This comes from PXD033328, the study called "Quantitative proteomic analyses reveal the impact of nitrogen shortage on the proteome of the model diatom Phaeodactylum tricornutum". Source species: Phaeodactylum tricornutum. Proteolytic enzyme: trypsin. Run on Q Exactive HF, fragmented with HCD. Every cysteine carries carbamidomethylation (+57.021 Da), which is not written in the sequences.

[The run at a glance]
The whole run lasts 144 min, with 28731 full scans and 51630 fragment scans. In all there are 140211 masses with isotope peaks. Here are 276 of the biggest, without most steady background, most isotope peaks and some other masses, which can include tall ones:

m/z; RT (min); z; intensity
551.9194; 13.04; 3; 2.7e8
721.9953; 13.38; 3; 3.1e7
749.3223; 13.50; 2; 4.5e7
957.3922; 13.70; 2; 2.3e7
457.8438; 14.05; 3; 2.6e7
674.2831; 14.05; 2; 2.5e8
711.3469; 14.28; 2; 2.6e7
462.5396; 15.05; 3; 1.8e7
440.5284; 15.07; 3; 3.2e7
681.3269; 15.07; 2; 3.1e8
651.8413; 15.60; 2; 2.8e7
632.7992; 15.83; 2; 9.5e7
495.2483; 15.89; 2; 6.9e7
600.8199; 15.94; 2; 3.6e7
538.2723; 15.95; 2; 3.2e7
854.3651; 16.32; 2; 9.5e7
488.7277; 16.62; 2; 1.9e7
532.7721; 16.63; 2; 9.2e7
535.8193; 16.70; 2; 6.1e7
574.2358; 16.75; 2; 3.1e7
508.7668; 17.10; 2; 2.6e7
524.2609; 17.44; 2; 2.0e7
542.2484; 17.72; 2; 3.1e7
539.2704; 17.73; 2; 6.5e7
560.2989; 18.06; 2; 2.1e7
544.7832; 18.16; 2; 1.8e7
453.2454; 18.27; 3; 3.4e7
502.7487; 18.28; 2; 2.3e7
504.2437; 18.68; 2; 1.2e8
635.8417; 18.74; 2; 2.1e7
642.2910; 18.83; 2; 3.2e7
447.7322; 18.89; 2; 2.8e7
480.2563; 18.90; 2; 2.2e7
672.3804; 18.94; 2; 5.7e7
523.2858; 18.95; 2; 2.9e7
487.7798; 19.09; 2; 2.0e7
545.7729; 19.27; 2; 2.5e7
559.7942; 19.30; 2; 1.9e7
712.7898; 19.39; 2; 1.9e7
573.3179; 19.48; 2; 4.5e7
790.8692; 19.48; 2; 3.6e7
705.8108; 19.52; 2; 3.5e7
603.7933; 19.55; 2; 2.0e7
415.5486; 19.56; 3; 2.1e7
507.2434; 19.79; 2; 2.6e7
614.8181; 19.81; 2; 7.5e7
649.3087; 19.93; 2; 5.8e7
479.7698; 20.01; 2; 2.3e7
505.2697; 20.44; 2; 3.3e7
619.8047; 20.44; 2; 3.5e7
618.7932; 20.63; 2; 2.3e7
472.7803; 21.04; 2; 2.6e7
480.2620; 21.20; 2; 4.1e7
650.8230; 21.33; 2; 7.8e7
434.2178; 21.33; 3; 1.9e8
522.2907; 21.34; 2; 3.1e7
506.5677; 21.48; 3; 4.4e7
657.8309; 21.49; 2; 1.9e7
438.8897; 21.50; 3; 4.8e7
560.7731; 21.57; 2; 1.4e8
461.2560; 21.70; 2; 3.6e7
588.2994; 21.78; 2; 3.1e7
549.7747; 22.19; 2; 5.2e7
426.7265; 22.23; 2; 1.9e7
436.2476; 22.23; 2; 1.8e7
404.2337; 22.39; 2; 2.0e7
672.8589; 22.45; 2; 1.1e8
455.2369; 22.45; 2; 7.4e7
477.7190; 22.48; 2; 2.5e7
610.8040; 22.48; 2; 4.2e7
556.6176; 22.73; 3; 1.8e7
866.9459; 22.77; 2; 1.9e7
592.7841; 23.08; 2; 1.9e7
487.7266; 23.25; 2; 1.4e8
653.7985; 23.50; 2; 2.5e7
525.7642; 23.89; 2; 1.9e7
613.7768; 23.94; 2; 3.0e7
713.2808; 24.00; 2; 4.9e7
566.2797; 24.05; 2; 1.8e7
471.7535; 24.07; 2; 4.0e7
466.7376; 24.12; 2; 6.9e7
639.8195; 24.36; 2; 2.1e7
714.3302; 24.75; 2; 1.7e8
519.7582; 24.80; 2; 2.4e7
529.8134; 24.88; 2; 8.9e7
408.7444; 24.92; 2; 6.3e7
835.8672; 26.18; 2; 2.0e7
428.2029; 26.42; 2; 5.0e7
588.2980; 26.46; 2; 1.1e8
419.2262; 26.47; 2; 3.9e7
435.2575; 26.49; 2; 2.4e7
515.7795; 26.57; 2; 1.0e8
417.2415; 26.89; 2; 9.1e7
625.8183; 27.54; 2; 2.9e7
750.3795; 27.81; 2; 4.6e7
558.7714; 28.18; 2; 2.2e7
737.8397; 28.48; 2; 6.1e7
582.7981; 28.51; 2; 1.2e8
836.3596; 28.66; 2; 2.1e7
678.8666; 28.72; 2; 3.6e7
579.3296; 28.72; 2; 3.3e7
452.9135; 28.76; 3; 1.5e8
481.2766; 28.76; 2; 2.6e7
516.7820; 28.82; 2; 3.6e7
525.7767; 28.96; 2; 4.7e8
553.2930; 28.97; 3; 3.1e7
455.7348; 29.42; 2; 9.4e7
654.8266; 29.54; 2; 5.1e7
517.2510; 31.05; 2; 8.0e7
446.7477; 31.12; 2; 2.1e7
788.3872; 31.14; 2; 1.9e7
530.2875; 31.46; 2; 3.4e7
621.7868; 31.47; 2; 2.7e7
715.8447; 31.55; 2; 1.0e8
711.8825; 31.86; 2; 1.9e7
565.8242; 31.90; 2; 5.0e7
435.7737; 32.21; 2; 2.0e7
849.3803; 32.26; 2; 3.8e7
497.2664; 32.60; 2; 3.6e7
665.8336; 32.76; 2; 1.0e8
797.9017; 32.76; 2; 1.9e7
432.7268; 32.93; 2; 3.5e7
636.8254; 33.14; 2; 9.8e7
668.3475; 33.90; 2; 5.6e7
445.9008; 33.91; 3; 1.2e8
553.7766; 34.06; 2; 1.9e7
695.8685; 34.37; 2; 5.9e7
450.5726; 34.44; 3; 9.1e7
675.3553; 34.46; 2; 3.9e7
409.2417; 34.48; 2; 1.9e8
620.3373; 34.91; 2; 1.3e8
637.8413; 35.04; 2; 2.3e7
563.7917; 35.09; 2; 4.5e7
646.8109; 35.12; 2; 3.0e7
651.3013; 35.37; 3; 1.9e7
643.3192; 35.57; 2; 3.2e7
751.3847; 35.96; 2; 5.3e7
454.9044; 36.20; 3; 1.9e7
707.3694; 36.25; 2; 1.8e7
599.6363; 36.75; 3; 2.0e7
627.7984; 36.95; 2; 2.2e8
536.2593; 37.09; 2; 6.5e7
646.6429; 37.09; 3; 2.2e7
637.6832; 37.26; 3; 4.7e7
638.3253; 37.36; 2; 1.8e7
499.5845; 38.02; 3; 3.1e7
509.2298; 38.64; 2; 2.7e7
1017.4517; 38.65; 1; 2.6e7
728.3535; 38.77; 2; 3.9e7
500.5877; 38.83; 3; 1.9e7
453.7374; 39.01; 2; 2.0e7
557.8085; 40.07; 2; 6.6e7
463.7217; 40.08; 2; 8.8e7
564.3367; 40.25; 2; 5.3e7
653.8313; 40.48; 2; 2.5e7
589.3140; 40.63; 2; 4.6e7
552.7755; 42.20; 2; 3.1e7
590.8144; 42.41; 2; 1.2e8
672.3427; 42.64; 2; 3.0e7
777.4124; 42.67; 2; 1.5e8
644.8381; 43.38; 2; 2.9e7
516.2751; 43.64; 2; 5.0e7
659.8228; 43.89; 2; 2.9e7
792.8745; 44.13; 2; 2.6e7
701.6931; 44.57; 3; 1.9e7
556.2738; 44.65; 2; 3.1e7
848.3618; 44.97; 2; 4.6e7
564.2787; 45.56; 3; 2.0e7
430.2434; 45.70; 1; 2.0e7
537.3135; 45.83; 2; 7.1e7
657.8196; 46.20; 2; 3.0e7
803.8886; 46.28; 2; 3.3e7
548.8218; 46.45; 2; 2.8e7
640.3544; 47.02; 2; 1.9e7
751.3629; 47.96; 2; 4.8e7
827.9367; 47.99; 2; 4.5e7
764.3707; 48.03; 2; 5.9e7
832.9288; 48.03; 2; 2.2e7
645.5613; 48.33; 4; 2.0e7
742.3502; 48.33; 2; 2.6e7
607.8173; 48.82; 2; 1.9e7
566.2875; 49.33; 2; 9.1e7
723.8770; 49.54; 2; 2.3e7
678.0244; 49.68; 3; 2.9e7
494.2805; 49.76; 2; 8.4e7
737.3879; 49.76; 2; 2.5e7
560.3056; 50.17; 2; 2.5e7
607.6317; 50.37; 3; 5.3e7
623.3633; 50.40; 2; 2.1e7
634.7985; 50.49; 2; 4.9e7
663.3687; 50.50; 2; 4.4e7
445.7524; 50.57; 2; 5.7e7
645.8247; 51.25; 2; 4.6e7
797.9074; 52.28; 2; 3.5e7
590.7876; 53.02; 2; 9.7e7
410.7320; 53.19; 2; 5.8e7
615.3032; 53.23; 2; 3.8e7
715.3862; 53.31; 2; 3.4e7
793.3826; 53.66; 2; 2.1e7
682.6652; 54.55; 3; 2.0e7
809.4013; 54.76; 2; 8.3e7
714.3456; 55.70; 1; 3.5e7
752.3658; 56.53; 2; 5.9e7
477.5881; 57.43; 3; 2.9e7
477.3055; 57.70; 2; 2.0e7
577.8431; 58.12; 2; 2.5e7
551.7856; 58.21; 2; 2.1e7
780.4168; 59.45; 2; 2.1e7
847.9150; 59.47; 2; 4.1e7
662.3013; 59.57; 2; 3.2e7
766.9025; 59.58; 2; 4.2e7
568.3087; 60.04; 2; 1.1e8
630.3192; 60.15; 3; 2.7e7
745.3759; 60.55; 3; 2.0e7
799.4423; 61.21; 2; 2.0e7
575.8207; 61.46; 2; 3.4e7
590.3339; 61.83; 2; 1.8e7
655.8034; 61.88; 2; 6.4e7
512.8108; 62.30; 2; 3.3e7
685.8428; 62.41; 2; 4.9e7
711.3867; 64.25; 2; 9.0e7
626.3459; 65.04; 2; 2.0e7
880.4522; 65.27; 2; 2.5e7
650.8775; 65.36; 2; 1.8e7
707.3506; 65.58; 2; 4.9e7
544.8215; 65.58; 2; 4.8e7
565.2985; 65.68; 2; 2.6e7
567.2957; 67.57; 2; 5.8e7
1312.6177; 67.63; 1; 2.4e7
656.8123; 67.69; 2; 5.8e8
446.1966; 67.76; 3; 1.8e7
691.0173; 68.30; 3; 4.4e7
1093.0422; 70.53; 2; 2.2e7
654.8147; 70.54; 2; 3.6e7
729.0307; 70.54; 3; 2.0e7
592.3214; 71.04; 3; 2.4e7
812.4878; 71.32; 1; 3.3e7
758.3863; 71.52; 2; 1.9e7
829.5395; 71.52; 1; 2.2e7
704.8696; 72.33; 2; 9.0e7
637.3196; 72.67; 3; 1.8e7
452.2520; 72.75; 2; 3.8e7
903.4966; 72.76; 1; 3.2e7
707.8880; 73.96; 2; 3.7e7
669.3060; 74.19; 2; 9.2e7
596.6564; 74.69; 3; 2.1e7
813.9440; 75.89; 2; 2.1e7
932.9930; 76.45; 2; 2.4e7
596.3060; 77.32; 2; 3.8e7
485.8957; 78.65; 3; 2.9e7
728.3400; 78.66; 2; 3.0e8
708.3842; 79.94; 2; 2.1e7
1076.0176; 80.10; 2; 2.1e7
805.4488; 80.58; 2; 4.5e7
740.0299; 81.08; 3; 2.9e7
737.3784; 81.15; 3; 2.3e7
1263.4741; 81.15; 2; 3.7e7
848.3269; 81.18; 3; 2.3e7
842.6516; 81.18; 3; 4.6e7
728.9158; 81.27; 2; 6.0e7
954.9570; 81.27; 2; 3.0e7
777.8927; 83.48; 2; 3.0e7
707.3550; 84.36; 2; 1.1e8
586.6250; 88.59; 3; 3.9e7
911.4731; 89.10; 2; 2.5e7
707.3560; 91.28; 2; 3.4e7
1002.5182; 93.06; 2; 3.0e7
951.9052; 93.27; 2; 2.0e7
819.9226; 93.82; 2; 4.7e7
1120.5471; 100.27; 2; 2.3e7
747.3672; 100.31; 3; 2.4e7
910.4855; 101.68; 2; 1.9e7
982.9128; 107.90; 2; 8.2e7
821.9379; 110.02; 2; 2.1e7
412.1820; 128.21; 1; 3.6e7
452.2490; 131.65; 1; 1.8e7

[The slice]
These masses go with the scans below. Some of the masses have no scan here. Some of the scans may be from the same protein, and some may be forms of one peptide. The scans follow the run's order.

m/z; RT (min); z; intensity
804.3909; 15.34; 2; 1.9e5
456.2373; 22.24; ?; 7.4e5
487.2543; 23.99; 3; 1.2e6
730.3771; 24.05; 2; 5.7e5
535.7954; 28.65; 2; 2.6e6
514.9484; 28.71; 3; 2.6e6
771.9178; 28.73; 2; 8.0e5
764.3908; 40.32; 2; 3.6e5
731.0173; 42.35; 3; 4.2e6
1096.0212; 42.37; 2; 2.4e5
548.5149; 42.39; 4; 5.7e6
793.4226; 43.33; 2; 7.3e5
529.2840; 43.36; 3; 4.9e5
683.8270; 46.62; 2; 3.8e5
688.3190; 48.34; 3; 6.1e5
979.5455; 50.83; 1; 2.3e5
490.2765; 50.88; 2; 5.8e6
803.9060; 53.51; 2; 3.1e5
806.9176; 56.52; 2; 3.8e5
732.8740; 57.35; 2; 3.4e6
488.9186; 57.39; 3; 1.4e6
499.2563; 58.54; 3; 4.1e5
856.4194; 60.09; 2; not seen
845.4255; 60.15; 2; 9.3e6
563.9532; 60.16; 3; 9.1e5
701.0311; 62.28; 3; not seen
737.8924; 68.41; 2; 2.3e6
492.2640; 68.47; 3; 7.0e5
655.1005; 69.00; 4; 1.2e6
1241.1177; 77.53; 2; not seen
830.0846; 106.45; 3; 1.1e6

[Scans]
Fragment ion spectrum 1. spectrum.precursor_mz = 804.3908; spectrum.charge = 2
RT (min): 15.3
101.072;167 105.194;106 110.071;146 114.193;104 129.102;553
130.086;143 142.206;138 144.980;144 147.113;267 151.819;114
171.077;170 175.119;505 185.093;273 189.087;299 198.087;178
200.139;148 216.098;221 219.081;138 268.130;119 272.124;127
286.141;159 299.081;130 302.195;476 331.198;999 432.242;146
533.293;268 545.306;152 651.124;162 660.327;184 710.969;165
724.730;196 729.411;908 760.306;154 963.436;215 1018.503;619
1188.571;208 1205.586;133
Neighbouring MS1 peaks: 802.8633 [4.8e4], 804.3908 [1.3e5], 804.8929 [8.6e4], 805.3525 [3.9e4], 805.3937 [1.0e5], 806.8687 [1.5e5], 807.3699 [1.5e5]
Match: TSSQSVSSDPVTTPSK
Match probability: 90%
Next best: none
Ion assignments: 147.113 y1 | 331.198 y3 | 432.242 y4 | 533.293 y5 | 729.411 y7 | 1018.503 y10 | 189.087 b2 | 129.102 y1-H2O | 130.086 y1-NH3 | 171.077 b2-H2O | 185.093 internal-PS | 198.087 internal-SQ-H2O | 216.098 internal-SQ | 268.130 internal-TPS-H2O | 286.141 internal-TPS | 101.072 imm. Q

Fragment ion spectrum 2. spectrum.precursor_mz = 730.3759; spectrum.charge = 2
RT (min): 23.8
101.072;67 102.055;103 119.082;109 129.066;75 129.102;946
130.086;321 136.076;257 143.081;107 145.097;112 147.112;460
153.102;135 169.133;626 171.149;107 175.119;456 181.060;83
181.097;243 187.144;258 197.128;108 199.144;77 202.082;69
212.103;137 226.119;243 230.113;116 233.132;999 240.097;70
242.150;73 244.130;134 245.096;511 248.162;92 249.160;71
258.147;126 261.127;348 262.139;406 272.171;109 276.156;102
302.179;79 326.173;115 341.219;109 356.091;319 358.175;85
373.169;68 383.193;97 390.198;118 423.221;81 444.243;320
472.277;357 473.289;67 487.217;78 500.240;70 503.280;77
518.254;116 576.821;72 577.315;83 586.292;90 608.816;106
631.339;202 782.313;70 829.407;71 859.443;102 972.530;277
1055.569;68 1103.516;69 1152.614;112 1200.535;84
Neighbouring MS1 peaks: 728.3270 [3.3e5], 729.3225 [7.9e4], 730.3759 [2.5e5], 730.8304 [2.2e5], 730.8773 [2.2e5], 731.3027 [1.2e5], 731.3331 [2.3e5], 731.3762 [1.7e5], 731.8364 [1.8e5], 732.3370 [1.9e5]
Match: DKPM[Oxidation]IEVIQNEK
Match probability: 99%
Next best: none
Ion assignments: 147.112 y1 | 276.156 y2 | 390.198 y3 | 518.254 y4 | 631.339 y5 | 859.443 y7 | 972.530 y8 | 608.816 y10++ | 244.130 b2 | 829.407 b7 | 129.102 y1-H2O | 130.086 y1-NH3 | 258.147 y2-H2O | 373.169 y3-NH3 | 500.240 y4-H2O | 1055.569 y9-CH4SO | 226.119 b2-H2O | 341.219 internal-VIQ | 487.217 internal-PM[Oxidation]IE | 586.292 internal-PM[Oxidation]IEV | 101.072 imm. Q | 102.055 imm. E

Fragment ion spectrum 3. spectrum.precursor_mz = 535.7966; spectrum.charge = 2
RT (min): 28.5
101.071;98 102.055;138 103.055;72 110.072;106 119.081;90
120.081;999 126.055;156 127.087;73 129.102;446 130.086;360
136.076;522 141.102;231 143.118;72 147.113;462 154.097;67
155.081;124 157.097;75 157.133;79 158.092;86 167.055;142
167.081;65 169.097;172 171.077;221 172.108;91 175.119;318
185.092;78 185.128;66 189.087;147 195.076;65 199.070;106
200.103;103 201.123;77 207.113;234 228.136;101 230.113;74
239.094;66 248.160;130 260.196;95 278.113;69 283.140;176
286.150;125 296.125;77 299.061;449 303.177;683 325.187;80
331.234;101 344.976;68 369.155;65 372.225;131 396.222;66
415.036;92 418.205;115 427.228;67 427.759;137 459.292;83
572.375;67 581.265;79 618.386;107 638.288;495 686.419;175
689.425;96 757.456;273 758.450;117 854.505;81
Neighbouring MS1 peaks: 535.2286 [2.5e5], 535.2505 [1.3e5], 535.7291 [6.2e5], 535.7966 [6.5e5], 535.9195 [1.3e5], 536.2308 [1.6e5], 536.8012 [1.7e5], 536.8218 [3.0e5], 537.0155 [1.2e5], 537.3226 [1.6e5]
Match: ESPANLQALK
Match probability: 99%
Next best: none
Ion assignments: 147.113 y1 | 260.196 y2 | 331.234 y3 | 459.292 y4 | 572.375 y5 | 686.419 y6 | 757.456 y7 | 854.505 y8 | 427.759 y8++ | 129.102 y1-H2O | 130.086 y1-NH3 | 199.070 b2-H2O | 296.125 b3-H2O | 102.055 a1 | 189.087 a2 | 283.140 internal-PAN | 396.222 internal-PANL | 427.228 internal-ANLQ | 101.071 imm. Q

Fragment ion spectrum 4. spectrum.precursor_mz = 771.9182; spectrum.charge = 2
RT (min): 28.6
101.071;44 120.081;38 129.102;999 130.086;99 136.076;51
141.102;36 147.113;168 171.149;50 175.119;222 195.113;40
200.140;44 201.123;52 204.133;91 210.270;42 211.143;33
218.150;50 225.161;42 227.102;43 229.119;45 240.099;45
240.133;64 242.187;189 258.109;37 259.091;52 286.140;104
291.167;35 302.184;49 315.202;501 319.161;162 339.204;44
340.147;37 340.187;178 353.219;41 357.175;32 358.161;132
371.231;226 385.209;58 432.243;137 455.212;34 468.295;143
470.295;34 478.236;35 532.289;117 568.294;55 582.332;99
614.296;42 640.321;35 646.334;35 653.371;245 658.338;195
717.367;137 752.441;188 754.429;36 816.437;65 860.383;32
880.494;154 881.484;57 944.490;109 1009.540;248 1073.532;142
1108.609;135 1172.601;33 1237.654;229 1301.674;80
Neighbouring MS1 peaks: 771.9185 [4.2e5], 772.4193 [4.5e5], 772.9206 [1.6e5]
Match: LKEVEQVANPIM[Oxidation]R
Match probability: 99%
Next best: none
Ion assignments: 175.119 y1 | 532.289 y4 | 646.334 y5 | 717.367 y6 | 816.437 y7 | 944.490 y8 | 1073.532 y9 | 1172.601 y10 | 1301.674 y11 | 242.187 b2 | 371.231 b3 | 470.295 b4 | 1108.609 b10 | 582.332 y5-CH4SO | 653.371 y6-CH4SO | 752.441 y7-CH4SO | 1009.540 y9-CH4SO | 1237.654 y11-CH4SO | 225.161 b2-NH3 | 353.219 b3-H2O | 880.494 b8-NH3 | 340.147 internal-EVE-H2O | 357.175 internal-VEQ | 358.161 internal-EVE | 101.071 imm. Q

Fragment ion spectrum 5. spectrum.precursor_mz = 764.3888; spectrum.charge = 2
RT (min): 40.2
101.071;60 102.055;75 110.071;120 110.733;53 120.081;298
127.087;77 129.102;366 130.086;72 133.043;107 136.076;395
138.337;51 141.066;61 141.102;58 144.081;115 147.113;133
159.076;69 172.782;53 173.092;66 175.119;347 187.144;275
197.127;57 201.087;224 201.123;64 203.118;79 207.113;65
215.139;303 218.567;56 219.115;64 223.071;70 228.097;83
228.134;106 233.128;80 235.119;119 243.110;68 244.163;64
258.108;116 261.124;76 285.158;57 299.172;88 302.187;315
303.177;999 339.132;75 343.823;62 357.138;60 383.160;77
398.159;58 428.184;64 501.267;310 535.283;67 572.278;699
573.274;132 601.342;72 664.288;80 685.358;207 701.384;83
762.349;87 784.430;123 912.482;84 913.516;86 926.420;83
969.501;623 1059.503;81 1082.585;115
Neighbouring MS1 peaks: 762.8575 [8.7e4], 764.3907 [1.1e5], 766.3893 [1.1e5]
Match: AEGSTLGQVLPGDQR
Match probability: 99%
Next best: none
Ion assignments: 175.119 y1 | 303.177 y2 | 572.278 y5 | 685.358 y6 | 784.430 y7 | 912.482 y8 | 969.501 y9 | 1082.585 y10 | 201.087 b2 | 258.108 b3 | 173.092 a2 | 285.158 internal-GQV | 299.172 internal-LGQ | 101.071 imm. Q | 102.055 imm. E

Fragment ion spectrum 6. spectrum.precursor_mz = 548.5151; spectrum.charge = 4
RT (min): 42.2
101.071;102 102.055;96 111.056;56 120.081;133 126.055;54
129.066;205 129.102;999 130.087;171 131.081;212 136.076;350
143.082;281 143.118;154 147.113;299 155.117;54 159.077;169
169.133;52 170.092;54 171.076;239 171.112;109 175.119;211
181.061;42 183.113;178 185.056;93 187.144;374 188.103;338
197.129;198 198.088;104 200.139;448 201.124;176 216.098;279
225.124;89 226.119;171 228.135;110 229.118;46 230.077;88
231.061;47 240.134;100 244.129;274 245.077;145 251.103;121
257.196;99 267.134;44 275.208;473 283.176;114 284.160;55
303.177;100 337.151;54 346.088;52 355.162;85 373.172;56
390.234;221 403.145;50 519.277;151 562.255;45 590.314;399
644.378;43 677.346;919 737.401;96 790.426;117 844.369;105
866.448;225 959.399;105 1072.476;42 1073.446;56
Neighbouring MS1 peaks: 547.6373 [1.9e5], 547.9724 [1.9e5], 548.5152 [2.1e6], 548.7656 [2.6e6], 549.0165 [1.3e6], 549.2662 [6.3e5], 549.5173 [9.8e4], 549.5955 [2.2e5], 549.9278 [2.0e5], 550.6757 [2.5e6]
Match: NTLDDDEKGLADNLSAEDKK
Match probability: 90%
Next best: none
Ion assignments: 147.113 y1 | 275.208 y2 | 390.234 y3 | 519.277 y4 | 590.314 y5 | 677.346 y6 | 790.426 y7 | 216.098 b2 | 129.102 y1-H2O | 130.087 y1-NH3 | 257.196 y2-H2O | 198.088 b2-H2O | 188.103 a2 | 346.088 internal-DDD | 355.162 internal-DEK-H2O | 373.172 internal-DEK | 403.145 internal-SAED | 102.055 imm. E

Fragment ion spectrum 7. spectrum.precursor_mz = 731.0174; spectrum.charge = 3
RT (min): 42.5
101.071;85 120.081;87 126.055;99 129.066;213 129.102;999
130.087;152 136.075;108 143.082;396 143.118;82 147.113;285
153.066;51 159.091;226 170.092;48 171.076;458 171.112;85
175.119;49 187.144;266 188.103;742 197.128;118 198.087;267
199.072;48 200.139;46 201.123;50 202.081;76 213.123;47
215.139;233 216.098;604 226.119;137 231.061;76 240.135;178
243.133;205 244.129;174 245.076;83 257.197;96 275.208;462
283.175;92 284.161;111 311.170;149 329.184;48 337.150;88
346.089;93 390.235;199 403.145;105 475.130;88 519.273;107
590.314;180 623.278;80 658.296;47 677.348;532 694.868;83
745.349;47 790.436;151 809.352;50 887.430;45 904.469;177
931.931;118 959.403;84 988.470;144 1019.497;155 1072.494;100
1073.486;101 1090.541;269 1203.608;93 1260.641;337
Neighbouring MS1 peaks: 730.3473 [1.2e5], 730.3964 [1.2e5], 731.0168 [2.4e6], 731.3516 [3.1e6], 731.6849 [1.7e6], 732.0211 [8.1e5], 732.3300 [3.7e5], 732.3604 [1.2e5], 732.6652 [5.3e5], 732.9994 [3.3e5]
The same neutral mass as scan 6, in a different charge state and at about the same time. Shared peaks include scan 6's b2, y1, y2, y3, y4, y5, y6 and y7.
Match: NTLDDDEKGLADNLSAEDKK
Match probability: 99%
Next best: none
Ion assignments: 147.113 y1 | 275.208 y2 | 390.235 y3 | 519.273 y4 | 590.314 y5 | 677.348 y6 | 790.436 y7 | 904.469 y8 | 1019.497 y9 | 1090.541 y10 | 1203.608 y11 | 1260.641 y12 | 694.868 y13++ | 931.931 y17++ | 988.470 y18++ | 216.098 b2 | 329.184 b3 | 129.102 y1-H2O | 130.087 y1-NH3 | 257.197 y2-H2O | 887.430 y8-NH3 | 198.087 b2-H2O | 199.072 b2-NH3 | 311.170 b3-H2O | 188.103 a2 | 143.118 internal-GL-CO | 171.112 internal-GL | 187.144 internal-TL-CO | 197.128 internal-TL-H2O | 201.123 internal-LS | 215.139 internal-TL | 231.061 internal-DD | 244.129 internal-DK | 245.076 internal-DE | 346.089 internal-DDD | 403.145 internal-SAED | 475.130 internal-DDDE

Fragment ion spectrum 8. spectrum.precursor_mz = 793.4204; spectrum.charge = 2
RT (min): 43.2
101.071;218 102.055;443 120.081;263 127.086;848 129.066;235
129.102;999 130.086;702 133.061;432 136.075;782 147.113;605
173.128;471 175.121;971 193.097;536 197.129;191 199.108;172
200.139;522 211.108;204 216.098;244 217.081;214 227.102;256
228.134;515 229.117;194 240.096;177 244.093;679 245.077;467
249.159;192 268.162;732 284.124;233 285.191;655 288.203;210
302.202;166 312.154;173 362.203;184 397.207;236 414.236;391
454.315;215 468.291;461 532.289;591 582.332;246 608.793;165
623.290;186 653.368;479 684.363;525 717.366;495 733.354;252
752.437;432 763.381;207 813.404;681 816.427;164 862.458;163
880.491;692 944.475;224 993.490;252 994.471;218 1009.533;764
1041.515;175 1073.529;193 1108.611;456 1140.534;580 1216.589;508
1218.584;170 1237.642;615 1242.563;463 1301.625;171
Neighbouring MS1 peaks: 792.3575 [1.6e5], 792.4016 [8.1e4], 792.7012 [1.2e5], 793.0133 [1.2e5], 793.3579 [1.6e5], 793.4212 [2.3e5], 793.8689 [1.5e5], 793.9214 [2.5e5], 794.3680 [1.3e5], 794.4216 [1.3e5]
Compared with scan 4, this peptide measures about 43.00 Da heavier. Recurring here: scan 4's y1, y4, y6, y7 and y9. Moved by the same mass: scan 4's b2 to 285.191, b3 to 414.236.
Match: LK[Carbamyl]EVEQVANPIM[Oxidation]R
Match probability: 85%
Next best: other (15%)
Ion assignments: 175.121 y1 | 532.289 y4 | 717.366 y6 | 816.427 y7 | 1073.529 y9 | 285.191 b2 | 414.236 b3 | 468.291 y4-CH4SO | 582.332 y5-CH4SO | 653.368 y6-CH4SO | 752.437 y7-CH4SO | 880.491 y8-CH4SO | 1009.533 y9-CH4SO | 1108.611 y10-CH4SO | 1237.642 y11-CH4SO | 268.162 b2-NH3 | 397.207 b3-NH3 | 101.071 imm. Q | 102.055 imm. E

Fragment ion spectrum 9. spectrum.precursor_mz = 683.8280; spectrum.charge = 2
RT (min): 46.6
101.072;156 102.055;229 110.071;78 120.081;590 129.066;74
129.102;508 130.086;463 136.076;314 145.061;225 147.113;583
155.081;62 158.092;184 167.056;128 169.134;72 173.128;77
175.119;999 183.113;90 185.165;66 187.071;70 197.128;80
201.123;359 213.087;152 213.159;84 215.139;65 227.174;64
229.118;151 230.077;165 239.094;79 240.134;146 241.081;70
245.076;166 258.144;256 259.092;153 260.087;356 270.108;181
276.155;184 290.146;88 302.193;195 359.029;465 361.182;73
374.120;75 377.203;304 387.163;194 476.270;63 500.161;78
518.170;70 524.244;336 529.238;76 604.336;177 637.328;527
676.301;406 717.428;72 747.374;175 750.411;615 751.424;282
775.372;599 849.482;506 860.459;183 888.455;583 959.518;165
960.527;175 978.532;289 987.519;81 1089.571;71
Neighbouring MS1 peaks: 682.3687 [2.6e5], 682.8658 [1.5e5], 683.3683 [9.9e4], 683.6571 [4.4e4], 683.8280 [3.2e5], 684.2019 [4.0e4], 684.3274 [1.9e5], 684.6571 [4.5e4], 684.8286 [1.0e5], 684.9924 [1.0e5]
Match: SGDEEVILYADR
Match probability: 99%
Next best: none
Ion assignments: 175.119 y1 | 290.146 y2 | 361.182 y3 | 524.244 y4 | 637.328 y5 | 750.411 y6 | 849.482 y7 | 978.532 y8 | 145.061 b2 | 260.087 b3 | 518.170 b5 | 158.092 y1-NH3 | 500.161 b5-H2O | 374.120 internal-DEE | 102.055 imm. E | 136.076 imm. Y
Likely co-fragmented peptide: RDDAAFVLVTEK [z=2] - 147.113 y1 | 276.155 y2 | 377.203 y3 | 387.163 b3 | 476.270 y4 | 529.238 b5 | 676.301 b6 | 775.372 b7 | 888.455 b8 | 987.519 b9

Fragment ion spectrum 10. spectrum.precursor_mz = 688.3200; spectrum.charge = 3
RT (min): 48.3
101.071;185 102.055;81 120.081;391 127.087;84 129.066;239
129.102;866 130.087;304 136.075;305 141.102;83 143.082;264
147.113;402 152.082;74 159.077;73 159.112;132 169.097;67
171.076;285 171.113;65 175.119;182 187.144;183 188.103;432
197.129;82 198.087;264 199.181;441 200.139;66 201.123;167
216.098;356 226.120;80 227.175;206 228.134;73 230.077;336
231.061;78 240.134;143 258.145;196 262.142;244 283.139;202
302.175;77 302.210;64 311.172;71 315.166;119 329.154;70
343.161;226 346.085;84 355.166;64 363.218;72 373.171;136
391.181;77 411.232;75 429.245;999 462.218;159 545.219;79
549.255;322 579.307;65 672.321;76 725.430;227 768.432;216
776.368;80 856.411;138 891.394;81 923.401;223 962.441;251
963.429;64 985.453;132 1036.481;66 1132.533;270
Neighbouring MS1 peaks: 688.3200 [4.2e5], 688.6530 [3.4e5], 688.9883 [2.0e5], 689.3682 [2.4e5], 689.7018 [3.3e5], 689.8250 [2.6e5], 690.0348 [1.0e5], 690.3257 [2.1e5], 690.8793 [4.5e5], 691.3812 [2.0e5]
Compared with scan 7, the neutral mass is about 128.09 Da lighter. The peaks in common include that scan's b2 and y1. Moved by the same mass: scan 7's y3 to 262.142 (y2 here), y4 to 391.181 (y3 here), y5 to 462.218 (y4 here), y6 to 549.255 (y5 here), y8 to 776.368 (y7 here).
Match: NTLDDDEKGLADNLSAEDK
Match probability: 99%
Next best: none
Ion assignments: 147.113 y1 | 262.142 y2 | 391.181 y3 | 462.218 y4 | 549.255 y5 | 776.368 y7 | 891.394 y8 | 962.441 y9 | 1132.533 y11 | 216.098 b2 | 129.102 y1-H2O | 130.087 y1-NH3 | 373.171 y3-H2O | 198.087 b2-H2O | 311.172 b3-H2O | 188.103 a2 | 315.166 internal-EKG | 343.161 internal-DNL | 346.085 internal-DDD | 102.055 imm. E

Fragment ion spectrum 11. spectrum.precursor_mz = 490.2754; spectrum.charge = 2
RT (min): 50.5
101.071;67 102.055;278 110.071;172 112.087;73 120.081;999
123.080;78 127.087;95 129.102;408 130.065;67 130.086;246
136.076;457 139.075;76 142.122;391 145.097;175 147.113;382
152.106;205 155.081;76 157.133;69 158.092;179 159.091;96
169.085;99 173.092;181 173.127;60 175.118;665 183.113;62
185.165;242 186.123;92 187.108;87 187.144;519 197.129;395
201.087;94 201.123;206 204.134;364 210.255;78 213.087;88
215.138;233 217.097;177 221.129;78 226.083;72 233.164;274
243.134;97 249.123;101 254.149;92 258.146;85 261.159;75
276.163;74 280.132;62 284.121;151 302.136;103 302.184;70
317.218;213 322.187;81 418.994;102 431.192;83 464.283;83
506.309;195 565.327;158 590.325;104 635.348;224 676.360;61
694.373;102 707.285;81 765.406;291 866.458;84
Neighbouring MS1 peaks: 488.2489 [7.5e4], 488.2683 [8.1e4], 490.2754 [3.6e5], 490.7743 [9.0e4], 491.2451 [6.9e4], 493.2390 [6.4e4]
Match: LTAETFLGK
Match probability: 99%
Next best: none
Ion assignments: 147.113 y1 | 204.134 y2 | 317.218 y3 | 464.283 y4 | 565.327 y5 | 694.373 y6 | 765.406 y7 | 866.458 y8 | 215.138 b2 | 129.102 y1-H2O | 130.086 y1-NH3 | 186.123 y2-H2O | 187.108 y2-NH3 | 676.360 y6-H2O | 197.129 b2-H2O | 187.144 a2 | 284.121 internal-TAE-H2O | 302.136 internal-TAE | 102.055 imm. E | 120.081 imm. F

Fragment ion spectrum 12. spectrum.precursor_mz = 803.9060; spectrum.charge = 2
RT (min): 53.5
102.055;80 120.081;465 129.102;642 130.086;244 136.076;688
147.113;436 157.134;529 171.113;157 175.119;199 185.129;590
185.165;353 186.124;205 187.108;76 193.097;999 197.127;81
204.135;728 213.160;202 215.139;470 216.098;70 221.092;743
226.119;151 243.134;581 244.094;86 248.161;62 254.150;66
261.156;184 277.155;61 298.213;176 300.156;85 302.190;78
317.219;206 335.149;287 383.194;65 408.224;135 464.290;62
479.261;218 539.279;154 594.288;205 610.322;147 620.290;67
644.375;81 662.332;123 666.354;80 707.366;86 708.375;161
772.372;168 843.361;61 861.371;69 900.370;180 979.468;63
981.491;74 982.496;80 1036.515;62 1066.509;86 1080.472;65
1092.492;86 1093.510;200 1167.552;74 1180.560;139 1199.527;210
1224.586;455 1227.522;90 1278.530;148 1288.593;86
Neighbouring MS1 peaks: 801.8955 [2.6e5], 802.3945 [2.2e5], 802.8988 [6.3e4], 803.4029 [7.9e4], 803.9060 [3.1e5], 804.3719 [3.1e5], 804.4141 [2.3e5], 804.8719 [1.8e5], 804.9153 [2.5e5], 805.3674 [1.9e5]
Match: ALLENSGSQIDAFNK
Match probability: 99%
Next best: none
Ion assignments: 147.113 y1 | 261.156 y2 | 408.224 y3 | 479.261 y4 | 594.288 y5 | 707.366 y6 | 1066.509 y10 | 1180.560 y11 | 185.129 b2 | 298.213 b3 | 129.102 y1-H2O | 130.086 y1-NH3 | 610.322 b6-H2O | 157.134 a2 | 300.156 internal-IDA | 102.055 imm. E | 120.081 imm. F

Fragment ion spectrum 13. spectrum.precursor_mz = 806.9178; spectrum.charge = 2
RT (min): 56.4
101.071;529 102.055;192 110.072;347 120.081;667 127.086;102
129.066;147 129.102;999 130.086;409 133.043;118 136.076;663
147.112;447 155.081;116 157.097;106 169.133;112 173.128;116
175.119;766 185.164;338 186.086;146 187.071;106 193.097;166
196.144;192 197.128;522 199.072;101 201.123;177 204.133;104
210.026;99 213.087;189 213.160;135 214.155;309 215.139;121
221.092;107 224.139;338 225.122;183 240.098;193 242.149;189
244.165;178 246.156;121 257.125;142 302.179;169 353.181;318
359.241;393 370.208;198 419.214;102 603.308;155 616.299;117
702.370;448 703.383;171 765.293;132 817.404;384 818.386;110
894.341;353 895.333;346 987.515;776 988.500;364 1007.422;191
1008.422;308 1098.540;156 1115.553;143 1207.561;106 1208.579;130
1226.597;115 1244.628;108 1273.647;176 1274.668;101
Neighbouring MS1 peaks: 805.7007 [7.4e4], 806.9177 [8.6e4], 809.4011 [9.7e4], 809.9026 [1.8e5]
Match: QLQQQGLDVEDLAR
Match probability: 99%
Next best: none
Ion assignments: 175.119 y1 | 246.156 y2 | 359.241 y3 | 603.308 y5 | 702.370 y6 | 817.404 y7 | 987.515 y9 | 1115.553 y10 | 242.149 b2 | 370.208 b3 | 1098.540 y10-NH3 | 1226.597 y11-NH3 | 224.139 b2-H2O | 225.122 b2-NH3 | 353.181 b3-NH3 | 101.071 a1 | 214.155 a2 | 102.055 imm. E

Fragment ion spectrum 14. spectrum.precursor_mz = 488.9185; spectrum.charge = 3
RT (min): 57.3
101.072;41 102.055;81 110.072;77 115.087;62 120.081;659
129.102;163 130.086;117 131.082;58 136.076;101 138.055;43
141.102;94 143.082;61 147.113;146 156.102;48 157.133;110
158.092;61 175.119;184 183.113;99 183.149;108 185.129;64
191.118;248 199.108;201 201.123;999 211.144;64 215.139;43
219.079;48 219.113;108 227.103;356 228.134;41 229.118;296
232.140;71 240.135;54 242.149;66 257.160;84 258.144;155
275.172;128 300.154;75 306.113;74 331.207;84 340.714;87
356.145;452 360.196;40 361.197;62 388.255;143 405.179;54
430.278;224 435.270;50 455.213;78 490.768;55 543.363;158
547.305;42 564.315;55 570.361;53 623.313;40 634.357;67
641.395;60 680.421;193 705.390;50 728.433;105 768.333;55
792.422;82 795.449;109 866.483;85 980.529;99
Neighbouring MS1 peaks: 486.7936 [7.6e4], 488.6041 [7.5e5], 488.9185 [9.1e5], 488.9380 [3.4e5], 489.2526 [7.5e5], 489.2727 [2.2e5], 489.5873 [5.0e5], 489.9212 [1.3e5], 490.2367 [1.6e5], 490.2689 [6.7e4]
Match: FAPEEVSAM[Oxidation]VLQK
Match probability: 99%
Next best: none
Ion assignments: 147.113 y1 | 275.172 y2 | 388.255 y3 | 634.357 y5 | 705.390 y6 | 792.422 y7 | 219.113 b2 | 129.102 y1-H2O | 130.086 y1-NH3 | 257.160 y2-H2O | 258.144 y2-NH3 | 570.361 y5-CH4SO | 641.395 y6-CH4SO | 728.433 y7-CH4SO | 191.118 a2 | 306.113 internal-SAM[Oxidation] | 356.145 internal-PEE | 360.196 internal-M[Oxidation]VL | 405.179 internal-VSAM[Oxidation] | 455.213 internal-PEEV | 101.072 imm. Q | 102.055 imm. E | 120.081 imm. F

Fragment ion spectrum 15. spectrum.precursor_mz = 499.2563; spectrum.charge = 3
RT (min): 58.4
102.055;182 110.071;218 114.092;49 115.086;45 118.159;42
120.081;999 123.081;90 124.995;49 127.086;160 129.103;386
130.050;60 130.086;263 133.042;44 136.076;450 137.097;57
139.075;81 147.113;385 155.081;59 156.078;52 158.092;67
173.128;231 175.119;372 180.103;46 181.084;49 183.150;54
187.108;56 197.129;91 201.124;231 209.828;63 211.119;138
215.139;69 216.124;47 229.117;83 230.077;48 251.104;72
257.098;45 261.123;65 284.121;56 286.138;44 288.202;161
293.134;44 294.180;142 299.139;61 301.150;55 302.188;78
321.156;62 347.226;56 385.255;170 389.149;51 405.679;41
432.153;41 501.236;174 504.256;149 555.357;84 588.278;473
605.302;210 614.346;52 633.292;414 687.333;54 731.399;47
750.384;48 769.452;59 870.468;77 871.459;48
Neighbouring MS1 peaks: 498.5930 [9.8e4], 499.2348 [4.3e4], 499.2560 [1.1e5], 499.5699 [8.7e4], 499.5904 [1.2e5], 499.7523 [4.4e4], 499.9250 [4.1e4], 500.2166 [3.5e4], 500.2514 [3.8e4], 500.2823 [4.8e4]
Match: ARFEELNNDLFK
Match probability: 90%
Next best: none
Ion assignments: 147.113 y1 | 294.180 y2 | 750.384 y6 | 504.256 b4 | 633.292 b5 | 129.103 y1-H2O | 130.086 y1-NH3 | 211.119 b2-NH3 | 605.302 a5 | 102.055 imm. E | 120.081 imm. F

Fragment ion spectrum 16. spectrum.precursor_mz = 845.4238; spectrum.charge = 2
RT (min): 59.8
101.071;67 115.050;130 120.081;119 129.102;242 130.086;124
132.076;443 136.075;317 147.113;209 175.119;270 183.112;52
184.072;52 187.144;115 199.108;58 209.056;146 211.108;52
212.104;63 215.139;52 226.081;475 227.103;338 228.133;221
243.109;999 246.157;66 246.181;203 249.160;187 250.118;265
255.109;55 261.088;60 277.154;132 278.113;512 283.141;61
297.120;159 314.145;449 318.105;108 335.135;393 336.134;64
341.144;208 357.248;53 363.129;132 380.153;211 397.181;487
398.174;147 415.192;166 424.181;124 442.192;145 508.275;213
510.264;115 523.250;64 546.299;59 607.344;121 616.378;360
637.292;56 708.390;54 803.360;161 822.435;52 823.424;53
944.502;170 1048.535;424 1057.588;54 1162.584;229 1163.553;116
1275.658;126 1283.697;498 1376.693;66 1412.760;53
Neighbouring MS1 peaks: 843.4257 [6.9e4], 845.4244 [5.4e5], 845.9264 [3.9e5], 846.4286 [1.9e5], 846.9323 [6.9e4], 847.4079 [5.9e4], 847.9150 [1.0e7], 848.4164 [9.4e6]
Match: NQATINPENTVFDVK
Match probability: 99%
Next best: none
Ion assignments: 147.113 y1 | 246.181 y2 | 508.275 y4 | 607.344 y5 | 708.390 y6 | 822.435 y7 | 1048.535 y9 | 1275.658 y11 | 1376.693 y12 | 243.109 b2 | 314.145 b3 | 415.192 b4 | 129.102 y1-H2O | 130.086 y1-NH3 | 226.081 b2-NH3 | 297.120 b3-NH3 | 397.181 b4-H2O | 510.264 b5-H2O | 187.144 internal-TI-CO | 199.108 internal-PE-CO | 212.104 internal-NP | 215.139 internal-TI | 227.103 internal-PE | 228.133 internal-IN | 341.144 internal-NPE | 442.192 internal-PENT | 101.071 imm. Q | 120.081 imm. F

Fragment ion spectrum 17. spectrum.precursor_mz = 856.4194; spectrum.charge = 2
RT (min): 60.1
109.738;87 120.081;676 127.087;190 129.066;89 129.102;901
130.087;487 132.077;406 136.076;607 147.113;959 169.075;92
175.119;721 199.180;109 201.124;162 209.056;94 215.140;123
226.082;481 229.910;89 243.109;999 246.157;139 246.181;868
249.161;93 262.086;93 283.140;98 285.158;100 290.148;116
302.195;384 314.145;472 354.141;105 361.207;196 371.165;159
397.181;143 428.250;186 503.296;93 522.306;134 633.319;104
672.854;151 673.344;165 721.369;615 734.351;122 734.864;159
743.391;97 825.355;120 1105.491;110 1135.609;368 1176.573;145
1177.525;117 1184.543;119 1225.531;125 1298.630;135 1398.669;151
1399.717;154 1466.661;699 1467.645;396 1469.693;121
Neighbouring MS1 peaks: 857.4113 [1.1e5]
Relative to scan 16, this peptide measures about 21.99 Da heavier. Shared peaks include that scan's b2, b3, y1 and y2. Moved by the same mass: that scan's y12 to 1398.669.
Match: NQATINPENTVFDVK and a sodium ion in place of a proton (+21.982 Da), position not fixed by the fragments
Match probability: 90%
Next best: none
Ion assignments: 147.113 y1 | 246.181 y2 | 361.207 y3 | 1184.543 y10 | 1398.669 y12 | 243.109 b2 | 314.145 b3 | 1105.491 b10 | 1466.661 b13 | 129.102 y1-H2O | 130.087 y1-NH3 | 226.082 b2-NH3 | 397.181 b4-H2O | 721.369 b7-H2O | 201.124 internal-TV | 215.140 internal-TI | 120.081 imm. F

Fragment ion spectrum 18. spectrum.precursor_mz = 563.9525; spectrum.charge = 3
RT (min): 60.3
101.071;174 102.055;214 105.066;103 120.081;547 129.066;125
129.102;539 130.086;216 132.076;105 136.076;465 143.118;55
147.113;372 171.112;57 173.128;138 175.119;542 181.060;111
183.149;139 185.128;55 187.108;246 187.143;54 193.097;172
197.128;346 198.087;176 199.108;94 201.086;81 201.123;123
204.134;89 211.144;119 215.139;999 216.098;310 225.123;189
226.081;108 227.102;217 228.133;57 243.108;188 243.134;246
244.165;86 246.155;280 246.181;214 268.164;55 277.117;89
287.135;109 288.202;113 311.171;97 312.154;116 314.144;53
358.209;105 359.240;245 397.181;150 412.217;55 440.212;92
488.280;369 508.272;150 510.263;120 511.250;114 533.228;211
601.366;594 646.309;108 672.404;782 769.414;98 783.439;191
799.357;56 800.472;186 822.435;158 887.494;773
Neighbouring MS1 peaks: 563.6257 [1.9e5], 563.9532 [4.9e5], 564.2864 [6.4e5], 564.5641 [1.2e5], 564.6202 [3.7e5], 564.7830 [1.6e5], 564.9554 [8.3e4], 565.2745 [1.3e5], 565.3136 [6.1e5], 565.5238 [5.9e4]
The same neutral mass as scan 16, at another charge and at about the same time. Shared peaks include that scan's b2, b3, y1, y2, y4 and y7.
Match: NQATINPENTVFDVK
Match probability: 90%
Next best: none
Ion assignments: 147.113 y1 | 246.181 y2 | 508.272 y4 | 822.435 y7 | 243.108 b2 | 314.144 b3 | 129.102 y1-H2O | 130.086 y1-NH3 | 226.081 b2-NH3 | 397.181 b4-H2O | 510.263 b5-H2O | 511.250 b5-NH3 | 101.071 imm. Q | 102.055 imm. E | 120.081 imm. F

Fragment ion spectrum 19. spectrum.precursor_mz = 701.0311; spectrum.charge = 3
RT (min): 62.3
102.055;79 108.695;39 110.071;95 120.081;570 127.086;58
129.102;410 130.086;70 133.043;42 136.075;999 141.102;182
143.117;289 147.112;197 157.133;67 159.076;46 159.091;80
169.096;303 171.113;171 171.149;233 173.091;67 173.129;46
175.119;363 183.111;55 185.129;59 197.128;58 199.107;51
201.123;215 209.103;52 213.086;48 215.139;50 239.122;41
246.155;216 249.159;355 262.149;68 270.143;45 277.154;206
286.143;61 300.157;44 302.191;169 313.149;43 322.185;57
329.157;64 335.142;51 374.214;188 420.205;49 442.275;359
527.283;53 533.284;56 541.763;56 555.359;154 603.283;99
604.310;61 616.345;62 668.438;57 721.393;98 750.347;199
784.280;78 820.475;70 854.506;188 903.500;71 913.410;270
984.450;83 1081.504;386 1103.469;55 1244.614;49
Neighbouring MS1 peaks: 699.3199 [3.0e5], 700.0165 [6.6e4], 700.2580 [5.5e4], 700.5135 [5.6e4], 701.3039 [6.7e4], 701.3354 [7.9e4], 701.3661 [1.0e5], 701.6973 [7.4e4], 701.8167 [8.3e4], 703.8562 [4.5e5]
Match: EIK[Carbamyl]HAVVTVPAYFNDAQR
Match probability: 45%
Next best: [Carbamyl]-EIKHAVVTVPAYFNDAQR (35%); other (20%)
Ion assignments for the leading candidate: 175.119 y1 | 374.214 y3 | 603.283 y5 | 750.347 y6 | 913.410 y7 | 984.450 y8 | 1081.504 y9 | 721.393 b6 | 820.475 b7 | 199.107 b3-NH3++ | 533.284 b4-H2O | 604.310 b5-H2O | 903.500 b8-H2O | 102.055 a1 | 215.139 a2 | 141.102 internal-PA-CO | 143.117 internal-AV-CO | 169.096 internal-PA | 171.113 internal-AV | 173.129 internal-VT-CO | 183.111 internal-VT-H2O | 197.128 internal-VP | 201.123 internal-VT | 209.103 internal-HA | 110.071 imm. H | 120.081 imm. F | 136.075 imm. Y

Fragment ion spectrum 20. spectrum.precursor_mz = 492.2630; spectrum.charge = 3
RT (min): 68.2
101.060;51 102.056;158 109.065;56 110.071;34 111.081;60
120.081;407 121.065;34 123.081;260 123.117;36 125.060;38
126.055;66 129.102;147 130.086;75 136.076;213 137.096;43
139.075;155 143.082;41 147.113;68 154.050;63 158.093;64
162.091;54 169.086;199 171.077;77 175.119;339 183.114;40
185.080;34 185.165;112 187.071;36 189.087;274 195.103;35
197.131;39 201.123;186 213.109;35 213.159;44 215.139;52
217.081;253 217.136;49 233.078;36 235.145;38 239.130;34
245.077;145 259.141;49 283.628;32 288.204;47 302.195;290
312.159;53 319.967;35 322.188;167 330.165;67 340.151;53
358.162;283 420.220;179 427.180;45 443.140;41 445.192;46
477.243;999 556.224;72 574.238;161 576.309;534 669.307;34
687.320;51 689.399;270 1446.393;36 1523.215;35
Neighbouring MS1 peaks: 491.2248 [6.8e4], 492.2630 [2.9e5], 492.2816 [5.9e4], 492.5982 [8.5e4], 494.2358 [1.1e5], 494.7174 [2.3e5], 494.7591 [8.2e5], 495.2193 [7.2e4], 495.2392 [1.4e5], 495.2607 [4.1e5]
Match: SEIDEIVLVGGSTR
Match probability: 99%
Next best: none
Ion assignments: 175.119 y1 | 420.220 y4 | 477.243 y5 | 576.309 y6 | 689.399 y7 | 217.081 b2 | 330.165 b3 | 445.192 b4 | 574.238 b5 | 687.320 b6 | 158.093 y1-NH3 | 259.141 y2-NH3 | 312.159 b3-H2O | 427.180 b4-H2O | 556.224 b5-H2O | 669.307 b6-H2O | 189.087 a2 | 185.165 internal-IV-CO | 213.159 internal-IV | 245.077 internal-DE | 340.151 internal-EID-H2O | 358.162 internal-EID | 102.056 imm. E

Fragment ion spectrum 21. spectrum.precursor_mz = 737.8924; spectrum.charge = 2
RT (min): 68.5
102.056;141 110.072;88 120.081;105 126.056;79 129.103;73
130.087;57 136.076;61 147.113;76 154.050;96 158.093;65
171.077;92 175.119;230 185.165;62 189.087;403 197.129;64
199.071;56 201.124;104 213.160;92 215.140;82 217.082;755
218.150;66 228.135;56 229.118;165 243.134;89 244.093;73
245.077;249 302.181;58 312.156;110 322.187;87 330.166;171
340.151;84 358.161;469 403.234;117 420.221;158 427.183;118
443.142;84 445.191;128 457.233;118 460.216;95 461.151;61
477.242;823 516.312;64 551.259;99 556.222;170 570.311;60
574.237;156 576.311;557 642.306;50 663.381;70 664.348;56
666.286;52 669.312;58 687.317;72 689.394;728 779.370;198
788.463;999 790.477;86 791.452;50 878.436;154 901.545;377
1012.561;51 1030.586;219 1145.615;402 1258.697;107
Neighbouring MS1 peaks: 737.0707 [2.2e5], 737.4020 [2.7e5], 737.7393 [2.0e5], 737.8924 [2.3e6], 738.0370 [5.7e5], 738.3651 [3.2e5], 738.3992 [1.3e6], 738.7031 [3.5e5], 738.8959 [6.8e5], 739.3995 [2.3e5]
The same neutral mass as scan 20, in a different charge state and at about the same time. Shared peaks include scan 20's b4, b5, b6, y1, y4, y5, y6 and y7.
Match: SEIDEIVLVGGSTR
Match probability: 99%
Next best: none
Ion assignments: 175.119 y1 | 420.221 y4 | 477.242 y5 | 576.311 y6 | 689.394 y7 | 788.463 y8 | 901.545 y9 | 1030.586 y10 | 1145.615 y11 | 1258.697 y12 | 217.082 b2 | 330.166 b3 | 445.191 b4 | 574.237 b5 | 687.317 b6 | 158.093 y1-NH3 | 460.216 y5-NH3 | 199.071 b2-H2O | 312.156 b3-H2O | 427.183 b4-H2O | 556.222 b5-H2O | 669.312 b6-H2O | 189.087 a2 | 185.165 internal-IV-CO | 201.124 internal-ID-CO | 213.160 internal-IV | 215.140 internal-EI-CO | 229.118 internal-ID | 243.134 internal-EI | 245.077 internal-DE | 340.151 internal-EID-H2O | 358.161 internal-EID | 102.056 imm. E

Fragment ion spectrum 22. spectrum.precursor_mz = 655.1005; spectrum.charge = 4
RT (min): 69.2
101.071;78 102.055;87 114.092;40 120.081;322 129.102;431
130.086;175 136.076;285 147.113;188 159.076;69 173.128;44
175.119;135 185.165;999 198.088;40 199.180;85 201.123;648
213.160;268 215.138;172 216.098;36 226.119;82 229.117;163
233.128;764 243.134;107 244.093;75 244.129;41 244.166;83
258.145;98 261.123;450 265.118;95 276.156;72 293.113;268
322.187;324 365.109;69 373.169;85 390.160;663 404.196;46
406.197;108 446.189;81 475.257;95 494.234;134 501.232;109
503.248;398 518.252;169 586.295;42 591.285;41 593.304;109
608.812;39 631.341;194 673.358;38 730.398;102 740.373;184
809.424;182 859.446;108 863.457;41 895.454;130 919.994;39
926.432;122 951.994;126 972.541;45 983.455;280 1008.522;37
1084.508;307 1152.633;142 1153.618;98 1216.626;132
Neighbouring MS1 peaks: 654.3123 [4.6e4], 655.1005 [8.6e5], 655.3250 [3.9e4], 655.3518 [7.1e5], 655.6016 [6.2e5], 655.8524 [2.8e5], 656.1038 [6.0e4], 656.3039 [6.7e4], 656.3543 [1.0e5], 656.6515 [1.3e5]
Relative to scan 2, the neutral mass is about 1157.64 Da heavier. Recurring here: that scan's y1, y2, y4, y5, y7, y8 and y10++.
Match: LVPYEIISDKDKPM[Oxidation]IEVIQNEK
Match probability: 99%
Next best: none
Ion assignments: 147.113 y1 | 276.156 y2 | 518.252 y4 | 631.341 y5 | 730.398 y6 | 859.446 y7 | 972.541 y8 | 1216.626 y10 | 608.812 y10++ | 895.454 y15++ | 951.994 y16++ | 1008.522 y17++ | 213.160 b2 | 129.102 y1-H2O | 130.086 y1-NH3 | 258.145 y2-H2O | 373.169 y3-NH3 | 501.232 y4-NH3 | 1152.633 y10-CH4SO | 863.457 y15-CH4SO++ | 919.994 y16-CH4SO++ | 185.165 a2 | 406.197 internal-YEI | 446.189 internal-SDKD | 503.248 internal-PYEI | 101.071 imm. Q | 102.055 imm. E | 136.076 imm. Y

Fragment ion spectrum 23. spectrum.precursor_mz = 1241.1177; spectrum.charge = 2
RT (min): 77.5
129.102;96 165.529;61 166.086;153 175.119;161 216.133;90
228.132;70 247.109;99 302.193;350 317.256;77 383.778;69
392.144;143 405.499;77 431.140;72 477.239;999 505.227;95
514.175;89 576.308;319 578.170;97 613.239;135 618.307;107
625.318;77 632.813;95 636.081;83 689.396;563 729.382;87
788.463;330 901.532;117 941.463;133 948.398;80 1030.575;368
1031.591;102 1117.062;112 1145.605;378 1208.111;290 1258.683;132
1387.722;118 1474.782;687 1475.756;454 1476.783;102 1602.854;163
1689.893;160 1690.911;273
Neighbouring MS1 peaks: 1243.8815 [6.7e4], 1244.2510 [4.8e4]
Match: VM[Oxidation]EDADLSKSEIDEIVLVGGSTR with an M+2 precursor
Match probability: 99%
Next best: none
Ion assignments: 175.119 y1 | 477.239 y5 | 576.308 y6 | 689.396 y7 | 788.463 y8 | 901.532 y9 | 1030.575 y10 | 1145.605 y11 | 1258.683 y12 | 1387.722 y13 | 1474.782 y14 | 1602.854 y15 | 1689.893 y16 | 1117.062 y21++ | 247.109 b2 | 729.382 y14-NH3++ | 613.239 b6-CH4SO | 1208.111 precursor-CH4SO++ | 216.133 internal-SK | 431.140 internal-EDAD

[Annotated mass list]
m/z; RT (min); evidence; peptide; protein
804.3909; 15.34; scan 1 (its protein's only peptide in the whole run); TSSQSVSSDPVTTPSK; Uncharacterized protein (B7FS92) (rests on one peptide)
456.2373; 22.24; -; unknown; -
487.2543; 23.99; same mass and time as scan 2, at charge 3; DKPM[Oxidation]IEVIQNEK; BiP
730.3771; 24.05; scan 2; DKPM[Oxidation]IEVIQNEK; BiP
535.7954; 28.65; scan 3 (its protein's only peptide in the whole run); ESPANLQALK; ER membrane protein complex subunit 2 (A0A8J9TVU8) (rests on one peptide)
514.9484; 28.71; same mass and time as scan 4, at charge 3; LKEVEQVANPIM[Oxidation]R; BiP
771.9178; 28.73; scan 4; LKEVEQVANPIM[Oxidation]R; BiP
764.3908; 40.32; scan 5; AEGSTLGQVLPGDQR; rbcMT
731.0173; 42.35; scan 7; NTLDDDEKGLADNLSAEDKK; BiP
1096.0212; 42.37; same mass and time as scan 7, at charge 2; NTLDDDEKGLADNLSAEDKK; BiP
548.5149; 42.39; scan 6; NTLDDDEKGLADNLSAEDKK; BiP
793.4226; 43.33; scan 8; LK[Carbamyl]EVEQVANPIM[Oxidation]R; BiP
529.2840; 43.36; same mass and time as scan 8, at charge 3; LK[Carbamyl]EVEQVANPIM[Oxidation]R; BiP
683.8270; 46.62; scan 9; SGDEEVILYADR; rbcMT
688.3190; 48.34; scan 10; NTLDDDEKGLADNLSAEDK; BiP
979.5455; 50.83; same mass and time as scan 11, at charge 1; LTAETFLGK; BiP
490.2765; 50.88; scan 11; LTAETFLGK; BiP
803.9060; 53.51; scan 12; ALLENSGSQIDAFNK; rbcMT
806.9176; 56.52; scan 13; QLQQQGLDVEDLAR; rbcMT
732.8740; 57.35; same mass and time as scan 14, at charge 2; FAPEEVSAM[Oxidation]VLQK; BiP
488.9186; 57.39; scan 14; FAPEEVSAM[Oxidation]VLQK; BiP
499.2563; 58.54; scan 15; ARFEELNNDLFK; BiP
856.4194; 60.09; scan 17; NQATINPENTVFDVK plus a sodium ion in place of a proton (+21.982 Da), site not determined; BiP
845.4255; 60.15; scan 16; NQATINPENTVFDVK; BiP
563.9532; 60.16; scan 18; NQATINPENTVFDVK; BiP
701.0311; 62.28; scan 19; EIK[Carbamyl]HAVVTVPAYFNDAQR (only a guess); BiP, if the peptide is right
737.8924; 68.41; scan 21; SEIDEIVLVGGSTR; BiP
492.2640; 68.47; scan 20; SEIDEIVLVGGSTR; BiP
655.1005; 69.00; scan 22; LVPYEIISDKDKPM[Oxidation]IEVIQNEK; BiP
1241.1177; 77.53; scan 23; VM[Oxidation]EDADLSKSEIDEIVLVGGSTR with an M+2 precursor; BiP
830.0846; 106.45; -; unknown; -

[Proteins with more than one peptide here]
- Scans 2, 4, 6, 7, 8, 10, 11, 14, 15, 16, 17, 18, 20, 21, 22 and 23: 11 peptides of ER luminal binding protein (BiP, B7FUB7). These scans cover residues 85-99, 117-138, 142-154, 157-165, 327-338, 347-369, 578-597 and 625-637 of its 659 residues. Scan 19 may belong here too.
- Scans 5, 9, 12 and 13: 4 peptides of Ribulose-1,5-bisphosphate carboxylase/oxygenase small subunit N-methyltransferase I (rbcMT, B5Y418). These scans cover residues 47-61, 320-331 and 523-551 of its 575 residues.